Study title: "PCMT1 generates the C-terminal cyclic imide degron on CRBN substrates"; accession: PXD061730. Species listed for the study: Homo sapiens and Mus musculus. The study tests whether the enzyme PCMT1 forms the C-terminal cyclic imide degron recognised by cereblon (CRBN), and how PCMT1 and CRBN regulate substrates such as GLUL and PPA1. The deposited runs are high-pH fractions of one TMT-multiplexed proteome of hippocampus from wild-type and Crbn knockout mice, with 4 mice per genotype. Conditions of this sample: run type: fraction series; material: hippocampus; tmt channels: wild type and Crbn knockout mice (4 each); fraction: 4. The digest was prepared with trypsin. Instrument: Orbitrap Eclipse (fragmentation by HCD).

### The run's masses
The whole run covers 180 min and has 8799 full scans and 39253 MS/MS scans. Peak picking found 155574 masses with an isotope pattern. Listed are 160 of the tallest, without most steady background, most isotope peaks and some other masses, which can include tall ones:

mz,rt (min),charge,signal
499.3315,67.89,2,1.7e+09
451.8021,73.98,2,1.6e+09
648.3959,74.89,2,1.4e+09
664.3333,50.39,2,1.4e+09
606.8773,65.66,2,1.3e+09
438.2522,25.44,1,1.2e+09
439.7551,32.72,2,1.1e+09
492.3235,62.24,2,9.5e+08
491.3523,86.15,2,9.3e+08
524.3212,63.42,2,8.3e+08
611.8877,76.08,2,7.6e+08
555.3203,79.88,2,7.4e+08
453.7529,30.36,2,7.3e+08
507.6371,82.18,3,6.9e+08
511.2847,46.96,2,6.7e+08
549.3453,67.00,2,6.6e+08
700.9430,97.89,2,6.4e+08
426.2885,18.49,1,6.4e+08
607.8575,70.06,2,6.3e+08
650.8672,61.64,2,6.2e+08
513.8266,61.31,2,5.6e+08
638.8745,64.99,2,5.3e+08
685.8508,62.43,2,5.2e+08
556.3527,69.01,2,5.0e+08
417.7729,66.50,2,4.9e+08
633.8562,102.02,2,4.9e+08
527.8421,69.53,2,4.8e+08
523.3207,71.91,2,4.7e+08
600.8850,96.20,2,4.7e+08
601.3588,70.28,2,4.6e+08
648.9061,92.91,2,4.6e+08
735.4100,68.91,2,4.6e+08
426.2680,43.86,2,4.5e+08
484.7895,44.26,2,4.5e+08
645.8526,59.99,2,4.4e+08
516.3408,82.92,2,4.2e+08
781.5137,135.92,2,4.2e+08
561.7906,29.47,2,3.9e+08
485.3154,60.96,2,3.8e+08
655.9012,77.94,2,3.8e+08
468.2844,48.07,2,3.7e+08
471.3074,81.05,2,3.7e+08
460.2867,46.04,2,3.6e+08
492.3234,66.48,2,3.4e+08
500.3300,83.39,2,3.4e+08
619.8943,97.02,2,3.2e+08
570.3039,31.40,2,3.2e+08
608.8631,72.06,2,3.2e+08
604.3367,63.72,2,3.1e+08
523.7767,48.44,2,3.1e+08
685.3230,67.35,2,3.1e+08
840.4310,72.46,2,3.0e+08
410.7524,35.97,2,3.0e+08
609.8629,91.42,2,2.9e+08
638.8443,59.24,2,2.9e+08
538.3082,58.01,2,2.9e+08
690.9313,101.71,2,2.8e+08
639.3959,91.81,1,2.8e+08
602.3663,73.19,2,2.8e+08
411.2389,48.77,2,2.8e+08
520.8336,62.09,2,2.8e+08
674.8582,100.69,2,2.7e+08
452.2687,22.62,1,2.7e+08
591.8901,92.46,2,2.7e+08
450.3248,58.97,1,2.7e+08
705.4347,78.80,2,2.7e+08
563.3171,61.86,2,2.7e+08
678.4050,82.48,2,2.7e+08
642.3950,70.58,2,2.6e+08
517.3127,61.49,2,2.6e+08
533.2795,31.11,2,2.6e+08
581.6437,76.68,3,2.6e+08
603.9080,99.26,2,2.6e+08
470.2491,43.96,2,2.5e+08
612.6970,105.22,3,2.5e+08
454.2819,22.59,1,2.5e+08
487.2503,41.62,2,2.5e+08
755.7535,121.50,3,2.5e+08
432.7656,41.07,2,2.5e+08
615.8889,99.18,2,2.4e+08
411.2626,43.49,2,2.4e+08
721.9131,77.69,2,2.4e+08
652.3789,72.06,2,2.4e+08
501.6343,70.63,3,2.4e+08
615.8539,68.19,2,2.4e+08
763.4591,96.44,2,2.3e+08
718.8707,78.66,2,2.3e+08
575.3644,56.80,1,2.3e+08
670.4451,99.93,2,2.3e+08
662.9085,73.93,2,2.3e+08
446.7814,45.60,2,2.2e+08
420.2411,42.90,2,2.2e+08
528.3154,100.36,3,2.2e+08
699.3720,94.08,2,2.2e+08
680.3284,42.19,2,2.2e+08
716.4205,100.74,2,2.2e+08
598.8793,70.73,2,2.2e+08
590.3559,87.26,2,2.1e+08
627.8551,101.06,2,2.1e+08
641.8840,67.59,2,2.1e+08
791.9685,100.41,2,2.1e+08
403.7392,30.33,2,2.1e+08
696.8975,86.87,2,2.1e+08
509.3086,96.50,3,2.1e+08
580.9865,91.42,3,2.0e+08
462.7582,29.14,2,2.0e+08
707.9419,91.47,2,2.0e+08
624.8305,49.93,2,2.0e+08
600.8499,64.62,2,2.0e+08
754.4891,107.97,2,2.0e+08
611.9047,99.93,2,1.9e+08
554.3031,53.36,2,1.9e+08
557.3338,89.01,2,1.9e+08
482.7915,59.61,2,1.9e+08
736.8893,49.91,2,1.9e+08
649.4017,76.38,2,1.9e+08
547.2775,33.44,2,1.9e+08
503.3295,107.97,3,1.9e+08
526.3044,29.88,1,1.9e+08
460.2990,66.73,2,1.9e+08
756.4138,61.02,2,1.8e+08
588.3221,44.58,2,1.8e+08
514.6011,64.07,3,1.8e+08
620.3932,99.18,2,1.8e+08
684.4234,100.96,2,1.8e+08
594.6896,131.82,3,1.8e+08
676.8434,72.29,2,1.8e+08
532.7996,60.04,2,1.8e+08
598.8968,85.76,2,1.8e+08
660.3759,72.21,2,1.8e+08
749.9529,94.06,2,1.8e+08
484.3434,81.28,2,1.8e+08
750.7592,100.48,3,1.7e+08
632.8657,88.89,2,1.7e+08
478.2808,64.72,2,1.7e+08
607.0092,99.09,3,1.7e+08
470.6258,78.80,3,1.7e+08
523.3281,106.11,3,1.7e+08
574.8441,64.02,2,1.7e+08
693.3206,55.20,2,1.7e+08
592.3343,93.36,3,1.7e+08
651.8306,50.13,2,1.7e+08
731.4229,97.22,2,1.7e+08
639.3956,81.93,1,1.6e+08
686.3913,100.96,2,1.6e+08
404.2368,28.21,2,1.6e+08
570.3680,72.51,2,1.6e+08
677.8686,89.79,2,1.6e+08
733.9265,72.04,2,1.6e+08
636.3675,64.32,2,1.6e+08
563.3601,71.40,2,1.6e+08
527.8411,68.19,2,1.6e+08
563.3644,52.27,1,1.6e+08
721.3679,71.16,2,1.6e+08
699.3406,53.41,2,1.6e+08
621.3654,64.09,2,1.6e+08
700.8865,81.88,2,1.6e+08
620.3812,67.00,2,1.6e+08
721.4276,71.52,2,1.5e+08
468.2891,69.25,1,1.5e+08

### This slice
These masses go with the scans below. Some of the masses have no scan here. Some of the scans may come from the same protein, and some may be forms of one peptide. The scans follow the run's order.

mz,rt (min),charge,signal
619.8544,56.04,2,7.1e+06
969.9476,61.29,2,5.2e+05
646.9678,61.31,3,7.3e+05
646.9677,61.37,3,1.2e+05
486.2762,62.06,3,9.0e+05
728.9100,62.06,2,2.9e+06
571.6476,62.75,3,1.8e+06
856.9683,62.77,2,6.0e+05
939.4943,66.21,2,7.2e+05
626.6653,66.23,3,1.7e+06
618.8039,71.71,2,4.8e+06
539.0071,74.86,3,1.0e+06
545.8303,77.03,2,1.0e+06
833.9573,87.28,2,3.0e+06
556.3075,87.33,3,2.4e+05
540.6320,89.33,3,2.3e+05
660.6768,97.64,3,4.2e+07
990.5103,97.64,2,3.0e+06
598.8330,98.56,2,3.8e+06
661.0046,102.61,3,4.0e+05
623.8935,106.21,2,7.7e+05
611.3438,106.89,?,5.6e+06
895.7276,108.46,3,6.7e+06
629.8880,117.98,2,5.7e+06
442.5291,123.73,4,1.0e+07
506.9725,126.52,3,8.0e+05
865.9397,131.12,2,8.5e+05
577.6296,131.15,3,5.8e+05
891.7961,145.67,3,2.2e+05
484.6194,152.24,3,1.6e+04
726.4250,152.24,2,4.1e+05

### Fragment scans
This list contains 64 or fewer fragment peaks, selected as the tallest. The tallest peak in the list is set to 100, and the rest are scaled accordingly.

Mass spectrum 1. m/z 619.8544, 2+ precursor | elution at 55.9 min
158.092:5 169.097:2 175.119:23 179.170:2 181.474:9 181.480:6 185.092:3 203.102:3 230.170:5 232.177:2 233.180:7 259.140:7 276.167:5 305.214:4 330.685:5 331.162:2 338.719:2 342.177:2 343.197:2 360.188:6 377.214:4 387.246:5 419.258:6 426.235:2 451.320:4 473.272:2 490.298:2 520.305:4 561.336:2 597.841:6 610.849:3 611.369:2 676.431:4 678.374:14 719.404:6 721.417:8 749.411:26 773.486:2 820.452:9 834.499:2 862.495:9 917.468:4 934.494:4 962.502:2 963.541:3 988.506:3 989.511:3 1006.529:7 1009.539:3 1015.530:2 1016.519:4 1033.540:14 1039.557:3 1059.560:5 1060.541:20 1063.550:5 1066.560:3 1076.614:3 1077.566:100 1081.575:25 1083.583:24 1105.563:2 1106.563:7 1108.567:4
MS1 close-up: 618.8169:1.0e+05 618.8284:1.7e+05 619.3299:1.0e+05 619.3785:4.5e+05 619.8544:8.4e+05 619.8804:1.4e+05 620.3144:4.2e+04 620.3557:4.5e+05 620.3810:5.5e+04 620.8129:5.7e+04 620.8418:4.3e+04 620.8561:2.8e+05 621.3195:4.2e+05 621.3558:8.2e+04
Suggested sequence: (+304.21)-NTTGALTTR, 0.99
Annotation: 158.092 y1-NH3+ | 175.119 y1+ | 259.140 y2-NH3+ | 276.167 y2+ | 305.214 whole tag | 331.162 internal TTGA | 343.197 internal TGAL | 360.188 y3-NH3+ | 377.214 y3+ | 419.258 b1+ | 473.272 y4-NH3+ | 490.298 y4+ | 520.305 b2+ | 561.336 y5+ | 610.849 prec-H2O++ | 678.374 b4+ | 719.404 y7+ | 721.417 a5+ | 749.411 b5+ | 820.452 y8+ | 834.499 a6+ | 862.495 b6+ | 963.541 b7+

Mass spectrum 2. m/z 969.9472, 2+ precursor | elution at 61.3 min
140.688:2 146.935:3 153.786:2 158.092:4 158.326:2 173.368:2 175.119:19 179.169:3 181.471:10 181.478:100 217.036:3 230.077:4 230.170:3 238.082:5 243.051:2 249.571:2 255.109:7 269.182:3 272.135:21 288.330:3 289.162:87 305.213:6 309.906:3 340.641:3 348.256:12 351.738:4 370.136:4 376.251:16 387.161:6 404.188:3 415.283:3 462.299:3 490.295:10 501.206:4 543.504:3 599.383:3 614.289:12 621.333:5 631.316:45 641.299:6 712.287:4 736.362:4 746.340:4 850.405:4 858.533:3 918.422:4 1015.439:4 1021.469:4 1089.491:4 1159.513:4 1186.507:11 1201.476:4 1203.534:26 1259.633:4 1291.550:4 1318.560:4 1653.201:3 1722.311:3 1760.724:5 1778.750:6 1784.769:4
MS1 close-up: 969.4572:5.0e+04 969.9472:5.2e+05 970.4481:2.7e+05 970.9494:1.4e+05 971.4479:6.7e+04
Suggested sequence: (+304.21)-ANMDNGNATDINDNR, 0.99
Annotation: 158.092 y1-NH3+ | 175.119 y1+ | 230.077 internal DN | 272.135 y2-NH3+ | 289.162 y2+ | 305.213 whole tag | 348.256 a1+ | 376.251 b1+ | 387.161 y3-NH3+ | 404.188 y3+ | 462.299 a2+ | 490.295 b2+ | 501.206 y4-NH3+ | 614.289 y5-NH3+ | 621.333 b3+ | 631.316 y5+ | 736.362 b4+ | 746.340 y6+ | 850.405 b5+ | 918.422 y8+ | 1015.439 y9-NH3+ | 1021.469 b7+ | 1089.491 y10+ | 1186.507 y11-NH3+ | 1203.534 y11+ | 1291.550 b10-NH3+ | 1318.560 y12+

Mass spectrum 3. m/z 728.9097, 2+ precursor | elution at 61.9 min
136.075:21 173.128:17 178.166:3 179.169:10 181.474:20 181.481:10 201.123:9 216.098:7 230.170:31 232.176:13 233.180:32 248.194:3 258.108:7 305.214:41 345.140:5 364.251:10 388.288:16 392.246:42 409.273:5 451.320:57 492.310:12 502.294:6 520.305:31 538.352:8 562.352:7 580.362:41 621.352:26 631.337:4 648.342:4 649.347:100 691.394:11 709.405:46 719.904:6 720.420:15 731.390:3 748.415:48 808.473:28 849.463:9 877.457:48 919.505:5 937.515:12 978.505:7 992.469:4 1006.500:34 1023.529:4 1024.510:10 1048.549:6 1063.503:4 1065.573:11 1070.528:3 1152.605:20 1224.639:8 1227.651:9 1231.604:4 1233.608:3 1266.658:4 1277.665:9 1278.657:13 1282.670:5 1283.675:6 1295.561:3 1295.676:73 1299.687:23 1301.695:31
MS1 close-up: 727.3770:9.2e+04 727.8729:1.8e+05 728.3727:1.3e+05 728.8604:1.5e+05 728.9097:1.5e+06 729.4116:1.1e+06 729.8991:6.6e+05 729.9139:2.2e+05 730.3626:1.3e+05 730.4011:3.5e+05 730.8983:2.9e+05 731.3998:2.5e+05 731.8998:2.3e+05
Suggested sequence: (+304.21)-SQEVEEK(+304.21), 0.99
Annotation: 258.108 internal QE | 305.214 whole tag | 364.251 a1+ | 392.246 b1+ | 451.320 y1+ | 492.310 a2+ | 502.294 b2-H2O+ | 520.305 b2+ | 562.352 y2-H2O+ | 580.362 y2+ | 621.352 a3+ | 631.337 b3-H2O+ | 649.347 b3+ | 691.394 y3-H2O+ | 709.405 y3+ | 719.904 prec-H2O++ | 720.420 a4+ | 731.390 b4-NH3+ | 748.415 b4+ | 808.473 y4+ | 849.463 a5+ | 877.457 b5+ | 919.505 y5-H2O+ | 937.515 y5+ | 978.505 a6+ | 1006.500 b6+ | 1048.549 y6-NH3+ | 1065.573 y6+

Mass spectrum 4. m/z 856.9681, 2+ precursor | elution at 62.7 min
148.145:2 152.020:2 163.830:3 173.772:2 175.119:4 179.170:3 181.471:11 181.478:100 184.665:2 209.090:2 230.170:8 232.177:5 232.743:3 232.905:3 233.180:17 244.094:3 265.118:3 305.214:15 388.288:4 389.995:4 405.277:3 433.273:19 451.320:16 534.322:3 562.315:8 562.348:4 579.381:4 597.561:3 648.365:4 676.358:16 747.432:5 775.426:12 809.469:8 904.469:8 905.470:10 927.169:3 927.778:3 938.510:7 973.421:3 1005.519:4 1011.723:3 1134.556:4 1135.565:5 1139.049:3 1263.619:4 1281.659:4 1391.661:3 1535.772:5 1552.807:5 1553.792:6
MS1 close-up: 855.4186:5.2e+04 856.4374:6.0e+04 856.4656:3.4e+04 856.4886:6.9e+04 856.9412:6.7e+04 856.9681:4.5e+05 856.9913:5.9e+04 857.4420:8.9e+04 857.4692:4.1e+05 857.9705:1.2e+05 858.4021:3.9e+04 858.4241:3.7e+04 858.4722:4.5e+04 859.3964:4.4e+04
Suggested sequence: (+304.21)-QENVETEQK(+304.21), 0.99
Annotation: 305.214 whole tag | 405.277 a1+ | 433.273 b1+ | 451.320 y1+ | 534.322 a2+ | 562.315 b2+ | 562.348 y2-NH3+ | 579.381 y2+ | 648.365 a3+ | 676.358 b3+ | 747.432 a4+ | 775.426 b4+ | 809.469 y4+ | 904.469 b5+ | 938.510 y5+ | 1005.519 b6+ | 1134.556 b7+ | 1135.565 b7+ M+1

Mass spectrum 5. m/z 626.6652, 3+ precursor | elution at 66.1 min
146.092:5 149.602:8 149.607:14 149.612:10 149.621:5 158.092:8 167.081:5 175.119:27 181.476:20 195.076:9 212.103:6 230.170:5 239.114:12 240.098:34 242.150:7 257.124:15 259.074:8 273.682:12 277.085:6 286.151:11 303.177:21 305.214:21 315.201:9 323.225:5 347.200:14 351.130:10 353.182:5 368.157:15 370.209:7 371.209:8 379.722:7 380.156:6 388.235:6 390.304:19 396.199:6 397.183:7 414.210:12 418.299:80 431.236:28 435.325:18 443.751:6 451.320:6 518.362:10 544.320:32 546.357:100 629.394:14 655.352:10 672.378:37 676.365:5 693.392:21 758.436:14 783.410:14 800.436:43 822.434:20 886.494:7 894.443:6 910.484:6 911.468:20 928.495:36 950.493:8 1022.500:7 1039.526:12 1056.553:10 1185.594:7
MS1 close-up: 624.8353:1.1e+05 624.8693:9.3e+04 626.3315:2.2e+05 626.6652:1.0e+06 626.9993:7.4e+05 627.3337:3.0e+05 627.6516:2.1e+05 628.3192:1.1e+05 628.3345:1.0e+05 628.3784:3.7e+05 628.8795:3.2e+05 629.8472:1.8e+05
Suggested sequence: (+304.21)-LQM(+15.99)EQQQQLQQR, 0.99
Annotation: 158.092 y1-NH3+ | 175.119 y1+ | 242.150 internal QL | 257.124 internal QQ | 259.074 internal M(+15.99)E-H2O | 277.085 internal M(+15.99)E | 286.151 y2-NH3+ | 303.177 y2+ | 305.214 whole tag | 370.209 internal QQL | 390.304 a1+ | 414.210 y3-NH3+ | 418.299 b1+ | 431.236 y3+ | 518.362 a2+ | 544.320 y4+ | 546.357 b2+ | 629.394 b3-CH4SO+ | 655.352 y5-NH3+ | 672.378 y5+ | 676.365 b3-NH3+ | 693.392 b3+ | 758.436 b4-CH4SO+ | 783.410 y6-NH3+ | 800.436 y6+ | 822.434 b4+ | 886.494 b5-CH4SO+ | 911.468 y7-NH3+ | 928.495 y7+ | 950.493 b5+ | 1039.526 y8-NH3+ | 1056.553 y8+ | 1185.594 y9+

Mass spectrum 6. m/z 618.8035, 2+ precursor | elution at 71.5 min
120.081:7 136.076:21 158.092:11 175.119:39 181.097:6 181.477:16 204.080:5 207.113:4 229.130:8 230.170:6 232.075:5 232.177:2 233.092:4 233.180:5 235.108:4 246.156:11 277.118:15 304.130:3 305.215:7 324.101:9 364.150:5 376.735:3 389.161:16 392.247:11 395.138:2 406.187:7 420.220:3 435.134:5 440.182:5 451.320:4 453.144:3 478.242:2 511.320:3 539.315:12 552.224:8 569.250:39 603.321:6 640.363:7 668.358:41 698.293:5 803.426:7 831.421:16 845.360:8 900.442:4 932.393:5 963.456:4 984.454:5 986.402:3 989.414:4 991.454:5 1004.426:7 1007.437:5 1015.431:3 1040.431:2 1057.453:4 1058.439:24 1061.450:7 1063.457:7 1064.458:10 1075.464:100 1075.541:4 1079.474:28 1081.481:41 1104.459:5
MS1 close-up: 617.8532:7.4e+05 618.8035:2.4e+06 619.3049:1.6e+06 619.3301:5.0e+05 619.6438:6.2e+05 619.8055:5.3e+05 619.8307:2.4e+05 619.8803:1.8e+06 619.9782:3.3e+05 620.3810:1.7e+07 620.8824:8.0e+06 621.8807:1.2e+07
Suggested sequence: (+304.21)-SFEYC(+57.02)AR, 0.99
Annotation: 120.081 Imm-F | 136.076 Imm-Y | 158.092 y1-NH3+ | 175.119 y1+ | 204.080 internal C(+57.02)A-CO | 229.130 y2-NH3+ | 232.075 internal C(+57.02)A | 246.156 y2+ | 277.118 internal FE | 305.215 whole tag | 324.101 internal YC(+57.02) | 389.161 y3-NH3+ | 392.247 b1+ | 395.138 internal YC(+57.02)A | 406.187 y3+ | 435.134 internal EYC(+57.02)-H2O | 440.182 internal FEY | 453.144 internal EYC(+57.02) | 511.320 a2+ | 539.315 b2+ | 552.224 y4-NH3+ | 569.250 y4+ | 640.363 a3+ | 668.358 b3+ | 698.293 y5+ | 803.426 a4+ | 831.421 b4+ | 845.360 y6+ | 963.456 a5+ | 991.454 b5+

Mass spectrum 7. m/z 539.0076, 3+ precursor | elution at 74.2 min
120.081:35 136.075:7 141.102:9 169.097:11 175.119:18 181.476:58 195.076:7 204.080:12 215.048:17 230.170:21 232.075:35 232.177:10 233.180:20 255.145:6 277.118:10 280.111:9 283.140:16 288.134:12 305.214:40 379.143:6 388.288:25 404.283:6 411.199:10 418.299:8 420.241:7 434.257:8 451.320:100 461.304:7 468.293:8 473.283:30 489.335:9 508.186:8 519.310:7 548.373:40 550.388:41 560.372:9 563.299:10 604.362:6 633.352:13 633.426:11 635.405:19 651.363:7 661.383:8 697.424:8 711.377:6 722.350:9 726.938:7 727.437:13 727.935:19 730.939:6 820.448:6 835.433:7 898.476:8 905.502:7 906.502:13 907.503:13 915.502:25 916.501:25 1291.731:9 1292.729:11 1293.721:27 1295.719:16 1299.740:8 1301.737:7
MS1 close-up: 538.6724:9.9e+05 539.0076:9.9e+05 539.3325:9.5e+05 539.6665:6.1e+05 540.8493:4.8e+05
Suggested sequence: no reliable match

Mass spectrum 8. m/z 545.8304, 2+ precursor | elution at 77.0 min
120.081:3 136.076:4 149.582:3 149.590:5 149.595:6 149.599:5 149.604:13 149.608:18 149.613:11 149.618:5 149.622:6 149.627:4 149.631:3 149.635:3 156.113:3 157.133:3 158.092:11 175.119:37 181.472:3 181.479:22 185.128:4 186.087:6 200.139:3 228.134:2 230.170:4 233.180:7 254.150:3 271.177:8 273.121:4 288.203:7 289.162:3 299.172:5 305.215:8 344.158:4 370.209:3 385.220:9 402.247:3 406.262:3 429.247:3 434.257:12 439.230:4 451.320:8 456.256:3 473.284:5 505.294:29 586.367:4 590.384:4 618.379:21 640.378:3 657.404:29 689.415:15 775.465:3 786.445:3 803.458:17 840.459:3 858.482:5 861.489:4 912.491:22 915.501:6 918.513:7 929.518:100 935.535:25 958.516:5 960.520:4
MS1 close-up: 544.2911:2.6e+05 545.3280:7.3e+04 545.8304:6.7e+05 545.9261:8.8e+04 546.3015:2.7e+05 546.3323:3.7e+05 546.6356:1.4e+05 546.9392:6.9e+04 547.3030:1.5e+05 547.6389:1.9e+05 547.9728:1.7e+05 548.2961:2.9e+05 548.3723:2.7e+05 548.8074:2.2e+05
Suggested sequence: (+304.21)-EALANLR, 0.50; (+304.21)-EAIANLR, 0.50
The I/L forms fit the peaks equally well.
Annotation (first sequence): 158.092 y1-NH3+ | 175.119 y1+ | 271.177 y2-NH3+ | 288.203 y2+ | 299.172 internal LAN | 305.215 whole tag | 370.209 internal ALAN | 385.220 y3-NH3+ | 402.247 y3+ | 406.262 a1+ | 434.257 b1+ | 456.256 y4-NH3+ | 473.284 y4+ | 505.294 b2+ | 586.367 y5+ | 590.384 a3+ | 618.379 b3+ | 640.378 y6-NH3+ | 657.404 y6+ | 689.415 b4+ | 775.465 a5+ | 803.458 b5+

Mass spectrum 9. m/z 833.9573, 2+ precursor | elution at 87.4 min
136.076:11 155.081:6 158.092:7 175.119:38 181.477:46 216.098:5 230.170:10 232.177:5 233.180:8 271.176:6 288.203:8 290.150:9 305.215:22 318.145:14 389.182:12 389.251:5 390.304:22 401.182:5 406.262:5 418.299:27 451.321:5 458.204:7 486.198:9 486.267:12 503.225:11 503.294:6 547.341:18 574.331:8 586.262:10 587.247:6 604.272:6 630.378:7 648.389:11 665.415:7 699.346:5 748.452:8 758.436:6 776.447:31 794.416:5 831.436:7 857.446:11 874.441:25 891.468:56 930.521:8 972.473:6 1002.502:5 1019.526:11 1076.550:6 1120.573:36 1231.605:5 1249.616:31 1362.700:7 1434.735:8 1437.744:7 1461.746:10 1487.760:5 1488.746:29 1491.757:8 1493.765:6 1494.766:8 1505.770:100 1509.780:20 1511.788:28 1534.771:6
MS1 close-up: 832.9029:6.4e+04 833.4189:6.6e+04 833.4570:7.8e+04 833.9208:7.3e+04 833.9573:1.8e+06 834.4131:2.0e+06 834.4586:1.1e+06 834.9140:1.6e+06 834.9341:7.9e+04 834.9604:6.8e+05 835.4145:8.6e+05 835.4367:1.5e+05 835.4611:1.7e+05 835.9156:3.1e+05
Suggested sequence: (+304.21)-IQ(+0.98)TQPGYANTLR, 0.99
Annotation: 136.076 Imm-Y | 155.081 internal PG | 158.092 y1-NH3+ | 175.119 y1+ | 216.098 internal NT | 271.176 y2-NH3+ | 288.203 y2+ | 305.215 whole tag | 318.145 internal PGY | 389.182 internal PGYA | 389.251 y3+ | 390.304 a1+ | 418.299 b1+ | 486.267 y4-NH3+ | 503.225 internal PGYAN | 503.294 y4+ | 547.341 b2+ | 574.331 y5+ | 604.272 internal PGYANT | 630.378 b3-H2O+ | 648.389 b3+ | 748.452 a4+ | 758.436 b4-H2O+ | 776.447 b4+ | 794.416 y7+ | 874.441 y8-NH3+ | 891.468 y8+ | 930.521 b6+ | 1002.502 y9-NH3+ | 1019.526 y9+ | 1076.550 b7-NH3+ | 1120.573 y10+ | 1231.605 y11-H2O+ | 1249.616 y11+

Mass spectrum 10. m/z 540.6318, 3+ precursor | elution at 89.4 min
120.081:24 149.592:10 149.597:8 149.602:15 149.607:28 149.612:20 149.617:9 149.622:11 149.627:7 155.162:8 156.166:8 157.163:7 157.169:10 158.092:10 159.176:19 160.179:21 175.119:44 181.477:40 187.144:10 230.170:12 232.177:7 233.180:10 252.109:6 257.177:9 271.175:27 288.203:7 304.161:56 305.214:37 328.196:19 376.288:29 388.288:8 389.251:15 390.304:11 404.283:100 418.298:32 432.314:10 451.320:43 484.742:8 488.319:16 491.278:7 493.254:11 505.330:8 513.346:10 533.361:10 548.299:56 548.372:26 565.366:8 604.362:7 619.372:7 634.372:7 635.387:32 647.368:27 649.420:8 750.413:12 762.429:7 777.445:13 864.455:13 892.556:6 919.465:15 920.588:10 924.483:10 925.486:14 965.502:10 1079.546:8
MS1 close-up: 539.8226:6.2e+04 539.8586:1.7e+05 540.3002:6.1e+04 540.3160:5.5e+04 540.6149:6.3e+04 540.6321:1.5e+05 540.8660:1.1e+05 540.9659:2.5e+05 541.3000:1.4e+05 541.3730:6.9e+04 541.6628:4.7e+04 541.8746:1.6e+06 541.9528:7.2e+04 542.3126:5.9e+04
Suggested sequence: (+304.21)-VHNTNDFVTLR, 0.99
Annotation: 120.081 Imm-F | 158.092 y1-NH3+ | 175.119 y1+ | 271.175 b2++ | 288.203 y2+ | 305.214 whole tag | 328.196 b3++ | 376.288 a1+ | 389.251 y3+ | 404.283 b1+ | 484.742 b6-NH3++ | 488.319 y4+ | 493.254 b6++ | 513.346 a2+ | 635.387 y5+ | 750.413 y6+ | 864.455 y7+ | 965.502 y8+ | 1079.546 y9+

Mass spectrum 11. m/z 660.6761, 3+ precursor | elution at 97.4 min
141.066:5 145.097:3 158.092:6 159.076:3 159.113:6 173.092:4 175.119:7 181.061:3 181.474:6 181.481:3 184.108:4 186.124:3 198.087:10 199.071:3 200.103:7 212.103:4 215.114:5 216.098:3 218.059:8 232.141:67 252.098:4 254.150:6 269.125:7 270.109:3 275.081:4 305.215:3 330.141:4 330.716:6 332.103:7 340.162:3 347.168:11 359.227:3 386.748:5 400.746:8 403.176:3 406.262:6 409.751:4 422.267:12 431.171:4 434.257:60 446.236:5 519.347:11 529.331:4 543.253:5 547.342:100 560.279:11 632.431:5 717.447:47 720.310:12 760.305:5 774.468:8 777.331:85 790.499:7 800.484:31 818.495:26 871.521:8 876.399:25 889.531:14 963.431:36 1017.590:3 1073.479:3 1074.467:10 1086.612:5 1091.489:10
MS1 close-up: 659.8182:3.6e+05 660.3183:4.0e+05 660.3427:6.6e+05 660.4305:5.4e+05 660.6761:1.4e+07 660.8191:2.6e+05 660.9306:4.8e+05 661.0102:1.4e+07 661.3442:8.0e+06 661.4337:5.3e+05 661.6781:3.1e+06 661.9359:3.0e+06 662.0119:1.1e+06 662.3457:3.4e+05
Suggested sequence: (+304.21)-EILGTAQSVGC(+57.02)NVDGR, 0.99
Annotation: 141.066 internal GT-H2O | 145.097 internal TA-CO | 158.092 y1-NH3+ | 159.076 internal GT | 173.092 internal TA | 175.119 y1+ | 198.087 internal QS-H2O | 200.103 internal AQ | 215.114 y2-NH3+ | 216.098 internal QS | 218.059 internal GC(+57.02) | 232.141 y2+ | 275.081 internal C(+57.02)N | 305.215 whole tag | 330.141 y3-NH3+ | 332.103 internal GC(+57.02)N | 347.168 y3+ | 406.262 a1+ | 431.171 internal VGC(+57.02)N | 434.257 b1+ | 446.236 y4+ | 519.347 a2+ | 529.331 b2-H2O+ | 543.253 y5-NH3+ | 547.342 b2+ | 560.279 y5+ | 632.431 a3+ | 717.447 b4+ | 720.310 y6+ | 760.305 y7-NH3+ | 777.331 y7+ | 790.499 a5+ | 800.484 b5-H2O+ | 818.495 b5+ | 871.521 b6-H2O+ | 876.399 y8+ | 889.531 b6+ | 963.431 y9+ | 1017.590 b7+ | 1073.479 y10-H2O+ | 1074.467 y10-NH3+ | 1086.612 b8-H2O+ | 1091.489 y10+

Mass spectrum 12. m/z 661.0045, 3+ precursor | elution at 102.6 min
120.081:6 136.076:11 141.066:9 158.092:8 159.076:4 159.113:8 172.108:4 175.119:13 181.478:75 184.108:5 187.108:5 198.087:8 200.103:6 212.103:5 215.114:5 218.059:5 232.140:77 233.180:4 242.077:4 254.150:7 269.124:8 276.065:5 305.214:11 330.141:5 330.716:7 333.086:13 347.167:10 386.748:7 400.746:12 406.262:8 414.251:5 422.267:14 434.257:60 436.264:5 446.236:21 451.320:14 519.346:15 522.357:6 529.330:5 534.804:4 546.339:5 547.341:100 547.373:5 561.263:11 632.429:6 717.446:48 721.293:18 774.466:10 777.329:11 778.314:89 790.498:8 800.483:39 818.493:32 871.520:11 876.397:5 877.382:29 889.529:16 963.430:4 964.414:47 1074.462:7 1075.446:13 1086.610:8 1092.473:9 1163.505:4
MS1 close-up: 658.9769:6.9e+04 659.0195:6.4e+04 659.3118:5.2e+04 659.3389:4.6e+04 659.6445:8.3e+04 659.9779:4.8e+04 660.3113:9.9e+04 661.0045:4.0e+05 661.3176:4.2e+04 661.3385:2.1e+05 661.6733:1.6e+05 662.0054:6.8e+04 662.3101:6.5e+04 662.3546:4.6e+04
Relative to scan 11, this peptide measures about 0.99 Da heavier. Recurring here: scan 11's b2+, b4+, b5+, b6+, y1+, y2+, y3+ and y4+. Shifted by that mass: that scan's y5+ to 561.263, y6+ to 721.293, y7+ to 778.314, y8+ to 877.382, y9+ to 964.414.
Suggested sequence: (+304.21)-EILGTAQSVGC(+57.02)N(+0.98)VDGR, 0.99
Annotation: 141.066 internal GT-H2O | 158.092 y1-NH3+ | 159.076 internal GT | 159.113 internal SV-CO | 172.108 internal AQ-CO | 175.119 y1+ | 187.108 internal SV | 200.103 internal AQ | 215.114 y2-NH3+ | 218.059 internal GC(+57.02) | 232.140 y2+ | 276.065 internal C(+57.02)N(+0.98) | 305.214 whole tag | 330.141 y3-NH3+ | 333.086 internal GC(+57.02)N(+0.98) | 347.167 y3+ | 406.262 a1+ | 434.257 b1+ | 446.236 y4+ | 519.346 a2+ | 529.330 b2-H2O+ | 547.341 b2+ | 561.263 y5+ | 632.429 a3+ | 717.446 b4+ | 721.293 y6+ | 778.314 y7+ | 790.498 a5+ | 800.483 b5-H2O+ | 818.493 b5+ | 871.520 b6-H2O+ | 877.382 y8+ | 889.529 b6+ | 964.414 y9+ | 1074.462 y10-H2O+ | 1075.446 y10-NH3+ | 1086.610 b8-H2O+ | 1092.473 y10+ | 1163.505 y11+

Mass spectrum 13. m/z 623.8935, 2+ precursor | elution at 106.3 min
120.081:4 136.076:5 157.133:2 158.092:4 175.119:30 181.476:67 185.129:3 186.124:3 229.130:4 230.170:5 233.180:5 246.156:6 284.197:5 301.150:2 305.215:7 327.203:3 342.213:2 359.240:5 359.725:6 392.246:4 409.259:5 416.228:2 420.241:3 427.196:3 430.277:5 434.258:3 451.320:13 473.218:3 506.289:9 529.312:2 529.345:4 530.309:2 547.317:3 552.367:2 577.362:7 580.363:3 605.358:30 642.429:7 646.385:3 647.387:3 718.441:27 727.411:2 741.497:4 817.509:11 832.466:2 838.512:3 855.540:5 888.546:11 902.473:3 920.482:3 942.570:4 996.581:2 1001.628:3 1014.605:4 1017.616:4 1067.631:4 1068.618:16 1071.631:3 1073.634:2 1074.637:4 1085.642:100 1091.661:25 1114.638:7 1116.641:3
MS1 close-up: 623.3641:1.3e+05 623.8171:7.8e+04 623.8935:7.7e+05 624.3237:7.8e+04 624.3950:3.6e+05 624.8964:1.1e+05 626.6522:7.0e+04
Suggested sequence: (+304.21)-SNVIVALAR, 0.99
Annotation: 158.092 y1-NH3+ | 175.119 y1+ | 229.130 y2-NH3+ | 246.156 y2+ | 284.197 internal IVA | 305.215 whole tag | 327.203 internal NVI | 342.213 y3-NH3+ | 359.240 y3+ | 392.246 b1+ | 430.277 y4+ | 506.289 b2+ | 529.345 y5+ | 577.362 a3+ | 605.358 b3+ | 642.429 y6+ | 718.441 b4+ | 741.497 y7+ | 817.509 b5+ | 838.512 y8-NH3+ | 855.540 y8+ | 888.546 b6+ | 1001.628 b7+

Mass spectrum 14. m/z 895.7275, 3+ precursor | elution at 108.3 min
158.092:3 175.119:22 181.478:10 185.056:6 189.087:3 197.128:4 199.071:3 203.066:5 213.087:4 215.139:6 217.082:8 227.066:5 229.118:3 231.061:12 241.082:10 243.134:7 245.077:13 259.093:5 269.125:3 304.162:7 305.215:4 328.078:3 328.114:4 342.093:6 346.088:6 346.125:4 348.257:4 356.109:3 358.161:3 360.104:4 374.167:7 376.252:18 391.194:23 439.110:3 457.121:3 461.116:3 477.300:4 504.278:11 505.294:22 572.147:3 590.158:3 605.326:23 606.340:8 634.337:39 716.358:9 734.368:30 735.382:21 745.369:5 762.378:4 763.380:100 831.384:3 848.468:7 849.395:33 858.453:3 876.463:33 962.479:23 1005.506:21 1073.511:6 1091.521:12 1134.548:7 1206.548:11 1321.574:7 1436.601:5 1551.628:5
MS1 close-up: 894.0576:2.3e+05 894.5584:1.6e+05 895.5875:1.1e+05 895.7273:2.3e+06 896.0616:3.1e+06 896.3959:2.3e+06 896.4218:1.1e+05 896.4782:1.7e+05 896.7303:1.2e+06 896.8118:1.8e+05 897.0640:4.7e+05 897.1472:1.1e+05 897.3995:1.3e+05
Suggested sequence: (+304.21)-AEEELEEDDDDELDETLSER, 0.99
Annotation: 158.092 y1-NH3+ | 175.119 y1+ | 189.087 internal SE-CO | 197.128 internal TL-H2O | 199.071 internal SE-H2O | 203.066 internal DD-CO | 215.139 internal TL | 217.082 internal SE | 227.066 internal ED-H2O | 229.118 internal LD | 231.061 internal DD | 241.082 internal EE-H2O | 243.134 internal EL | 245.077 internal ED | 259.093 internal EE | 304.162 y2+ | 305.215 whole tag | 328.114 internal DET-H2O | 342.093 internal EDD-H2O | 346.088 internal DDD | 346.125 internal DET | 348.257 a1+ | 358.161 internal DEL | 360.104 internal EDD | 374.167 y3-NH3+ | 376.252 b1+ | 391.194 y3+ | 461.116 internal DDDD | 477.300 a2+ | 504.278 y4+ | 505.294 b2+ | 605.326 y5+ | 606.340 a3+ | 634.337 b3+ | 716.358 y6-H2O+ | 734.368 y6+ | 735.382 a4+ | 745.369 b4-H2O+ | 763.380 b4+ | 831.384 y7-H2O+ | 848.468 a5+ | 849.395 y7+ | 858.453 b5-H2O+ | 876.463 b5+ | 962.479 y8+ | 1005.506 b6+ | 1073.511 y9-H2O+ | 1091.521 y9+ | 1134.548 b7+ | 1206.548 y10+ | 1321.574 y11+ | 1436.601 y12+ | 1551.628 y13+

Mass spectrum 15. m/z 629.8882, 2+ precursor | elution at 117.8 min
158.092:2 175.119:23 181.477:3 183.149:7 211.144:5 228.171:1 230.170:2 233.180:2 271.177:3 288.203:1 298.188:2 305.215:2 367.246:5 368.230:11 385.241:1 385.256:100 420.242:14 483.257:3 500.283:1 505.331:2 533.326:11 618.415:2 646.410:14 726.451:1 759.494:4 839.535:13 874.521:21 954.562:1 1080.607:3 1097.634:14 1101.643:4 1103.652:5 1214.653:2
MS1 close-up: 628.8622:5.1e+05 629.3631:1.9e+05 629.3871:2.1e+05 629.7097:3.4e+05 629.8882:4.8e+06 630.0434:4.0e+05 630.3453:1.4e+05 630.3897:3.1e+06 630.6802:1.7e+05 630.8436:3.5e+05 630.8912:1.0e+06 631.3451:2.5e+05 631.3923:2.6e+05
Suggested sequence: (+304.21)-DILIDPIR, 0.99
Annotation: 158.092 y1-NH3+ | 175.119 y1+ | 183.149 internal PI-CO | 211.144 internal PI | 271.177 y2-NH3+ | 288.203 y2+ | 305.215 whole tag | 367.246 y3-H2O+ | 368.230 y3-NH3+ | 385.256 y3+ | 420.242 b1+ | 483.257 y4-NH3+ | 500.283 y4+ | 505.331 a2+ | 533.326 b2+ | 618.415 a3+ | 646.410 b3+ | 726.451 y6+ | 759.494 b4+ | 839.535 y7+ | 874.521 b5+

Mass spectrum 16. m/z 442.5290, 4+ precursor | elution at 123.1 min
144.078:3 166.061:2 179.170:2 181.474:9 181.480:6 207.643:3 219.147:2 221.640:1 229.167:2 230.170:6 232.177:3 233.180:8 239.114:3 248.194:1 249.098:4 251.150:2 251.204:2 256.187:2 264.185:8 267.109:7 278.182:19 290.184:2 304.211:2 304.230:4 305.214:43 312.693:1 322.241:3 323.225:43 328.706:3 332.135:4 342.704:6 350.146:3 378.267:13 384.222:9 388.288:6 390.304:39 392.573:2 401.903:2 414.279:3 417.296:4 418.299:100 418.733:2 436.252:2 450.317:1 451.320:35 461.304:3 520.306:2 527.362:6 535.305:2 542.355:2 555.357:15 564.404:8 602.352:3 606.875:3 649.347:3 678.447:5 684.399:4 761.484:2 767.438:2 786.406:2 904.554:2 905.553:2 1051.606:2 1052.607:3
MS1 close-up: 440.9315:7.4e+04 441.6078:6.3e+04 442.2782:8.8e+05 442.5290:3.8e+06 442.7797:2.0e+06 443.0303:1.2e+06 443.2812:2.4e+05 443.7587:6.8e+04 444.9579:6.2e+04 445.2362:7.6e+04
Suggested sequence: (+304.21)-LHEAEK(+304.21)K(+304.21), 0.85
Annotation: 239.114 internal HE-CO | 249.098 internal HE-H2O | 267.109 internal HE | 278.182 b2++ | 305.214 whole tag | 342.704 b3++ | 390.304 a1+ | 418.299 b1+ | 451.320 y1+ | 527.362 a2+ | 542.355 y4++ | 555.357 b2+ | 606.875 y5++ | 684.399 b3+

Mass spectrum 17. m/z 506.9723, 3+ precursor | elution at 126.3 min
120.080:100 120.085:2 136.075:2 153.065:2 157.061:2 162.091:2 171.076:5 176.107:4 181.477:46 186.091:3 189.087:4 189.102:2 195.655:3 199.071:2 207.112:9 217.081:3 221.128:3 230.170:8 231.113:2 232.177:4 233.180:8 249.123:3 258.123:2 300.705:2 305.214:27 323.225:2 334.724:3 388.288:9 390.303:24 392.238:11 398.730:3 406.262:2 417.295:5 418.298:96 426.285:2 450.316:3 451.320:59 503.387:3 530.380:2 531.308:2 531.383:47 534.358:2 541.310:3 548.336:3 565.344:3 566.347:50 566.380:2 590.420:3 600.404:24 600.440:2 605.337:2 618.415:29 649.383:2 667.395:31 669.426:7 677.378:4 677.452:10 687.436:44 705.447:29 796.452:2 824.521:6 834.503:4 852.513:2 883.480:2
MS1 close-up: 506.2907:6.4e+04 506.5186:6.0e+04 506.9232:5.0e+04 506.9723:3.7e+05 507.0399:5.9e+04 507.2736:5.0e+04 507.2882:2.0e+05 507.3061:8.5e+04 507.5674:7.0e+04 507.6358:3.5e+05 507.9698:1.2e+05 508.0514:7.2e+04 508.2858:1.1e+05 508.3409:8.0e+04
Suggested sequence: (+304.21)-ILSSFTDK(+304.21), 0.99
Annotation: 120.080 Imm-F | 189.087 internal TD-CO | 199.071 internal TD-H2O | 217.081 internal TD | 221.128 internal FT-CO | 231.113 internal FT-H2O | 249.123 internal FT | 305.214 whole tag | 390.303 a1+ | 398.730 y4-H2O++ | 418.298 b1+ | 451.320 y1+ | 503.387 a2+ | 531.383 b2+ | 548.336 y2-H2O+ | 566.347 y2+ | 590.420 a3+ | 600.404 b3-H2O+ | 618.415 b3+ | 649.383 y3-H2O+ | 667.395 y3+ | 677.452 a4+ | 687.436 b4-H2O+ | 705.447 b4+ | 796.452 y4-H2O+ | 824.521 a5+ | 834.503 b5-H2O+ | 852.513 b5+ | 883.480 y5-H2O+

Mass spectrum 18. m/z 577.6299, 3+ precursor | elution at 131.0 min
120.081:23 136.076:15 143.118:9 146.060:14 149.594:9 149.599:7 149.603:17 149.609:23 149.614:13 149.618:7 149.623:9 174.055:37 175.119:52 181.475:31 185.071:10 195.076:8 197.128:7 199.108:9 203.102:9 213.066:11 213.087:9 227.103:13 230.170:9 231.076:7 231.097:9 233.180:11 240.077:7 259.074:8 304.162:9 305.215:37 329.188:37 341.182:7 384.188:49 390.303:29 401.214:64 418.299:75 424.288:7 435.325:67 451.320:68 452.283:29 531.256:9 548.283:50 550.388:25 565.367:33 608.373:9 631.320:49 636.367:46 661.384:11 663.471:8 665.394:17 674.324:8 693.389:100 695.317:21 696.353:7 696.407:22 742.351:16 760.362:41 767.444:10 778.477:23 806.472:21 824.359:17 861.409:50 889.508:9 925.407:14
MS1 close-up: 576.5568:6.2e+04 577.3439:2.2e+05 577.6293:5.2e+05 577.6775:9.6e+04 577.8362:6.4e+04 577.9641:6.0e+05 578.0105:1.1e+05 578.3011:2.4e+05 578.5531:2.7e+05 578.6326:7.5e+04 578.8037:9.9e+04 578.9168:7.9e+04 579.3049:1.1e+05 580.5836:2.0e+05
Suggested sequence: (+304.21)-LW(+31.99)GLTEM(+15.99)FPER, 0.90
Annotation: 120.081 Imm-F | 175.119 y1+ | 199.108 internal PE-CO | 203.102 internal TE-CO | 213.087 internal TE-H2O | 227.103 internal PE | 231.097 internal TE | 304.162 y2+ | 305.215 whole tag | 384.188 y3-NH3+ | 390.303 a1+ | 401.214 y3+ | 418.299 b1+ | 531.256 y4-NH3+ | 548.283 y4+ | 608.373 a2+ | 631.320 y5-CH4SO+ | 636.367 b2+ | 665.394 a3+ | 693.389 b3+ | 695.317 y5+ | 760.362 y6-CH4SO+ | 778.477 a4+ | 806.472 b4+ | 824.359 y6+ | 861.409 y7-CH4SO+ | 889.508 b5-H2O+ | 925.407 y7+

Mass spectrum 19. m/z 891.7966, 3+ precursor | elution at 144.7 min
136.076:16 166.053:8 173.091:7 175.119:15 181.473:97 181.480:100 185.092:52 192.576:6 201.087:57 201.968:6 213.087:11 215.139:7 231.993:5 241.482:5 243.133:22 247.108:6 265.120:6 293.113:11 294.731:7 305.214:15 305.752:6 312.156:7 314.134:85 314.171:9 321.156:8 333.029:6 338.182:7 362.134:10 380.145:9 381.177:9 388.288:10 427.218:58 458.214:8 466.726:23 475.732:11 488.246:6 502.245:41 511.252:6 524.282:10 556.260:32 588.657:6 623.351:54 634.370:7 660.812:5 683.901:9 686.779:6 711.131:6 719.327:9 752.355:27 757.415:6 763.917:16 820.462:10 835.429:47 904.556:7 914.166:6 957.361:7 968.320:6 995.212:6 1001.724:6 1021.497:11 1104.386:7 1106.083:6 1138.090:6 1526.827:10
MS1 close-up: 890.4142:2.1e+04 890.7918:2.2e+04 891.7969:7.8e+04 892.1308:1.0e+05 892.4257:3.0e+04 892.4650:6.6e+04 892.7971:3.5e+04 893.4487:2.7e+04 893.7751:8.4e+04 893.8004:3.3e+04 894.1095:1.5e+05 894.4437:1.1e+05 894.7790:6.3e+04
Suggested sequence: (+42.01)-AAELEYESVLC(+57.02)VK(+304.21)PDVSVYR, 0.99
Annotation: 136.076 Imm-Y | 173.091 internal AE-CO | 175.119 y1+ | 185.092 b2+ | 201.087 internal AE | 213.087 internal PD | 215.139 internal EL-CO | 243.133 internal EL | 265.120 internal EY-CO | 293.113 internal EY | 305.214 whole tag | 312.156 internal PDV | 314.134 b3+ | 314.171 internal AEL | 321.156 y2-NH3+ | 338.182 y2+ | 362.134 internal YES-H2O | 380.145 internal YES | 427.218 b4+ | 524.282 y4+ | 556.260 b5+ | 623.351 y5+ | 634.370 y8++ | 683.901 y9++ | 719.327 b6+ | 763.917 y10++ | 820.462 y11++ | 835.429 y7+ | 1526.827 y10+

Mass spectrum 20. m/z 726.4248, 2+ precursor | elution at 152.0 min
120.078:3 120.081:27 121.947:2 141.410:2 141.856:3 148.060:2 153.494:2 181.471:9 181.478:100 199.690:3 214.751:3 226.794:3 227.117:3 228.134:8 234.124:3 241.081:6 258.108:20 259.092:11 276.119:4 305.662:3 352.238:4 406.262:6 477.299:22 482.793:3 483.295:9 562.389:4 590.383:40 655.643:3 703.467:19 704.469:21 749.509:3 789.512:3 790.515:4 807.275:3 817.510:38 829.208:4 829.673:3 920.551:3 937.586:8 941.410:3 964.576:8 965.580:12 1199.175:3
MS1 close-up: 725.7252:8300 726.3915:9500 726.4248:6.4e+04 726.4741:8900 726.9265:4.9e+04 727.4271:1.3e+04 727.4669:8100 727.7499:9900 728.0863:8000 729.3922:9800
Suggested sequence: (+304.21)-TALINFLVQE, 0.99
Annotation: 120.081 Imm-F | 148.060 y1+ | 228.134 internal IN | 258.108 y2-H2O+ | 259.092 y2-NH3+ | 276.119 y2+ | 406.262 b1+ | 477.299 b2+ | 562.389 a3+ | 590.383 b3+ | 703.467 b4+ | 789.512 a5+ | 817.510 b5+ | 964.576 b6+

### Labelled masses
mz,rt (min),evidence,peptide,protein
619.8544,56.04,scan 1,(+304.21)-NTTGALTTR,Abcb1a (or a close relative)
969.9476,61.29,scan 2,(+304.21)-ANMDNGNATDINDNR,Kif5a
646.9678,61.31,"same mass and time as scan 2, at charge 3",(+304.21)-ANMDNGNATDINDNR,Kif5a
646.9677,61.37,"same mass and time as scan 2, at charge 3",(+304.21)-ANMDNGNATDINDNR,Kif5a
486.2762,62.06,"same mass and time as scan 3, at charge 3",(+304.21)-SQEVEEK(+304.21),Kif5a
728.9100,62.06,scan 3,(+304.21)-SQEVEEK(+304.21),Kif5a
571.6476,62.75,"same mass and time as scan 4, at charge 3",(+304.21)-QENVETEQK(+304.21),Kif5a
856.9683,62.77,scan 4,(+304.21)-QENVETEQK(+304.21),Kif5a
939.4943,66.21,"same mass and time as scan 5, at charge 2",(+304.21)-LQM(+15.99)EQQQQLQQR,Tomm22
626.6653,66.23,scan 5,(+304.21)-LQM(+15.99)EQQQQLQQR,Tomm22
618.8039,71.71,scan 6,(+304.21)-SFEYC(+57.02)AR,Rhot1 (or a close relative)
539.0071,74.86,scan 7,unknown,-
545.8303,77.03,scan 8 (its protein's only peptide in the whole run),(+304.21)-EALANLR (I or L uncertain),Ccdc89 (or a close relative) (rests on one peptide)
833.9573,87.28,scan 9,(+304.21)-IQ(+0.98)TQPGYANTLR,Slc25a3
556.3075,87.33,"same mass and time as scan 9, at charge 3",(+304.21)-IQ(+0.98)TQPGYANTLR,Slc25a3
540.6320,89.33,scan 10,(+304.21)-VHNTNDFVTLR,Sorl1
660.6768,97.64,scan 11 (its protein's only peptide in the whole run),(+304.21)-EILGTAQSVGC(+57.02)NVDGR,Rpl12 (rests on one peptide)
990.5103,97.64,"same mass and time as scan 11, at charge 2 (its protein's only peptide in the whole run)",(+304.21)-EILGTAQSVGC(+57.02)NVDGR,Rpl12 (rests on one peptide)
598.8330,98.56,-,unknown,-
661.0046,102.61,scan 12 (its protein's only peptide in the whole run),(+304.21)-EILGTAQSVGC(+57.02)N(+0.98)VDGR,Rpl12 (rests on one peptide)
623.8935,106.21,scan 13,(+304.21)-SNVIVALAR,Sorl1
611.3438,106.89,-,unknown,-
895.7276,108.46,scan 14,(+304.21)-AEEELEEDDDDELDETLSER,Tomm22
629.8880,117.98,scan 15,(+304.21)-DILIDPIR,Ddx42
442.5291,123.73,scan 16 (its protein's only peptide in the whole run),(+304.21)-LHEAEK(+304.21)K(+304.21),CENPF (rests on one peptide)
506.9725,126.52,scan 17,(+304.21)-ILSSFTDK(+304.21),Abcb1a (or a close relative)
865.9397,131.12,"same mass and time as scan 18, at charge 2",(+304.21)-LW(+31.99)GLTEM(+15.99)FPER,Tomm22
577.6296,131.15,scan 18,(+304.21)-LW(+31.99)GLTEM(+15.99)FPER,Tomm22
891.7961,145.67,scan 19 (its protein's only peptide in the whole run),(+42.01)-AAELEYESVLC(+57.02)VK(+304.21)PDVSVYR,Necap1 (rests on one peptide)
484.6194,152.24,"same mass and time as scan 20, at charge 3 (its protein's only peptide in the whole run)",(+304.21)-TALINFLVQE,Lars2 (rests on one peptide)
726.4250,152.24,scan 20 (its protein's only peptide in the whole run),(+304.21)-TALINFLVQE,Lars2 (rests on one peptide)

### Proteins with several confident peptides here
- Scans 1 and 17: 2 peptides of ATP-dependent translocase ABCB1 (Abcb1a, P21447). These scans cover residues 231-238 and 805-813 of its 1276 residues. Each could also come from a close relative.
- Scans 2, 3 and 4: 3 peptides of Kinesin heavy chain isoform 5A (Kif5a, P33175). These scans cover residues 215-223, 502-508 and 988-1002 of its 1027 residues.
- Scans 5, 14 and 18: 3 peptides of Mitochondrial import receptor subunit TOM22 homolog (Tomm22, Q9CPQ3). These scans cover residues 28-58 and 106-117 of its 142 residues.
- Scans 10 and 13: 2 peptides of Sortilin-related receptor (Sorl1, O88307). These scans cover residues 114-122 and 1635-1645 of its 2215 residues.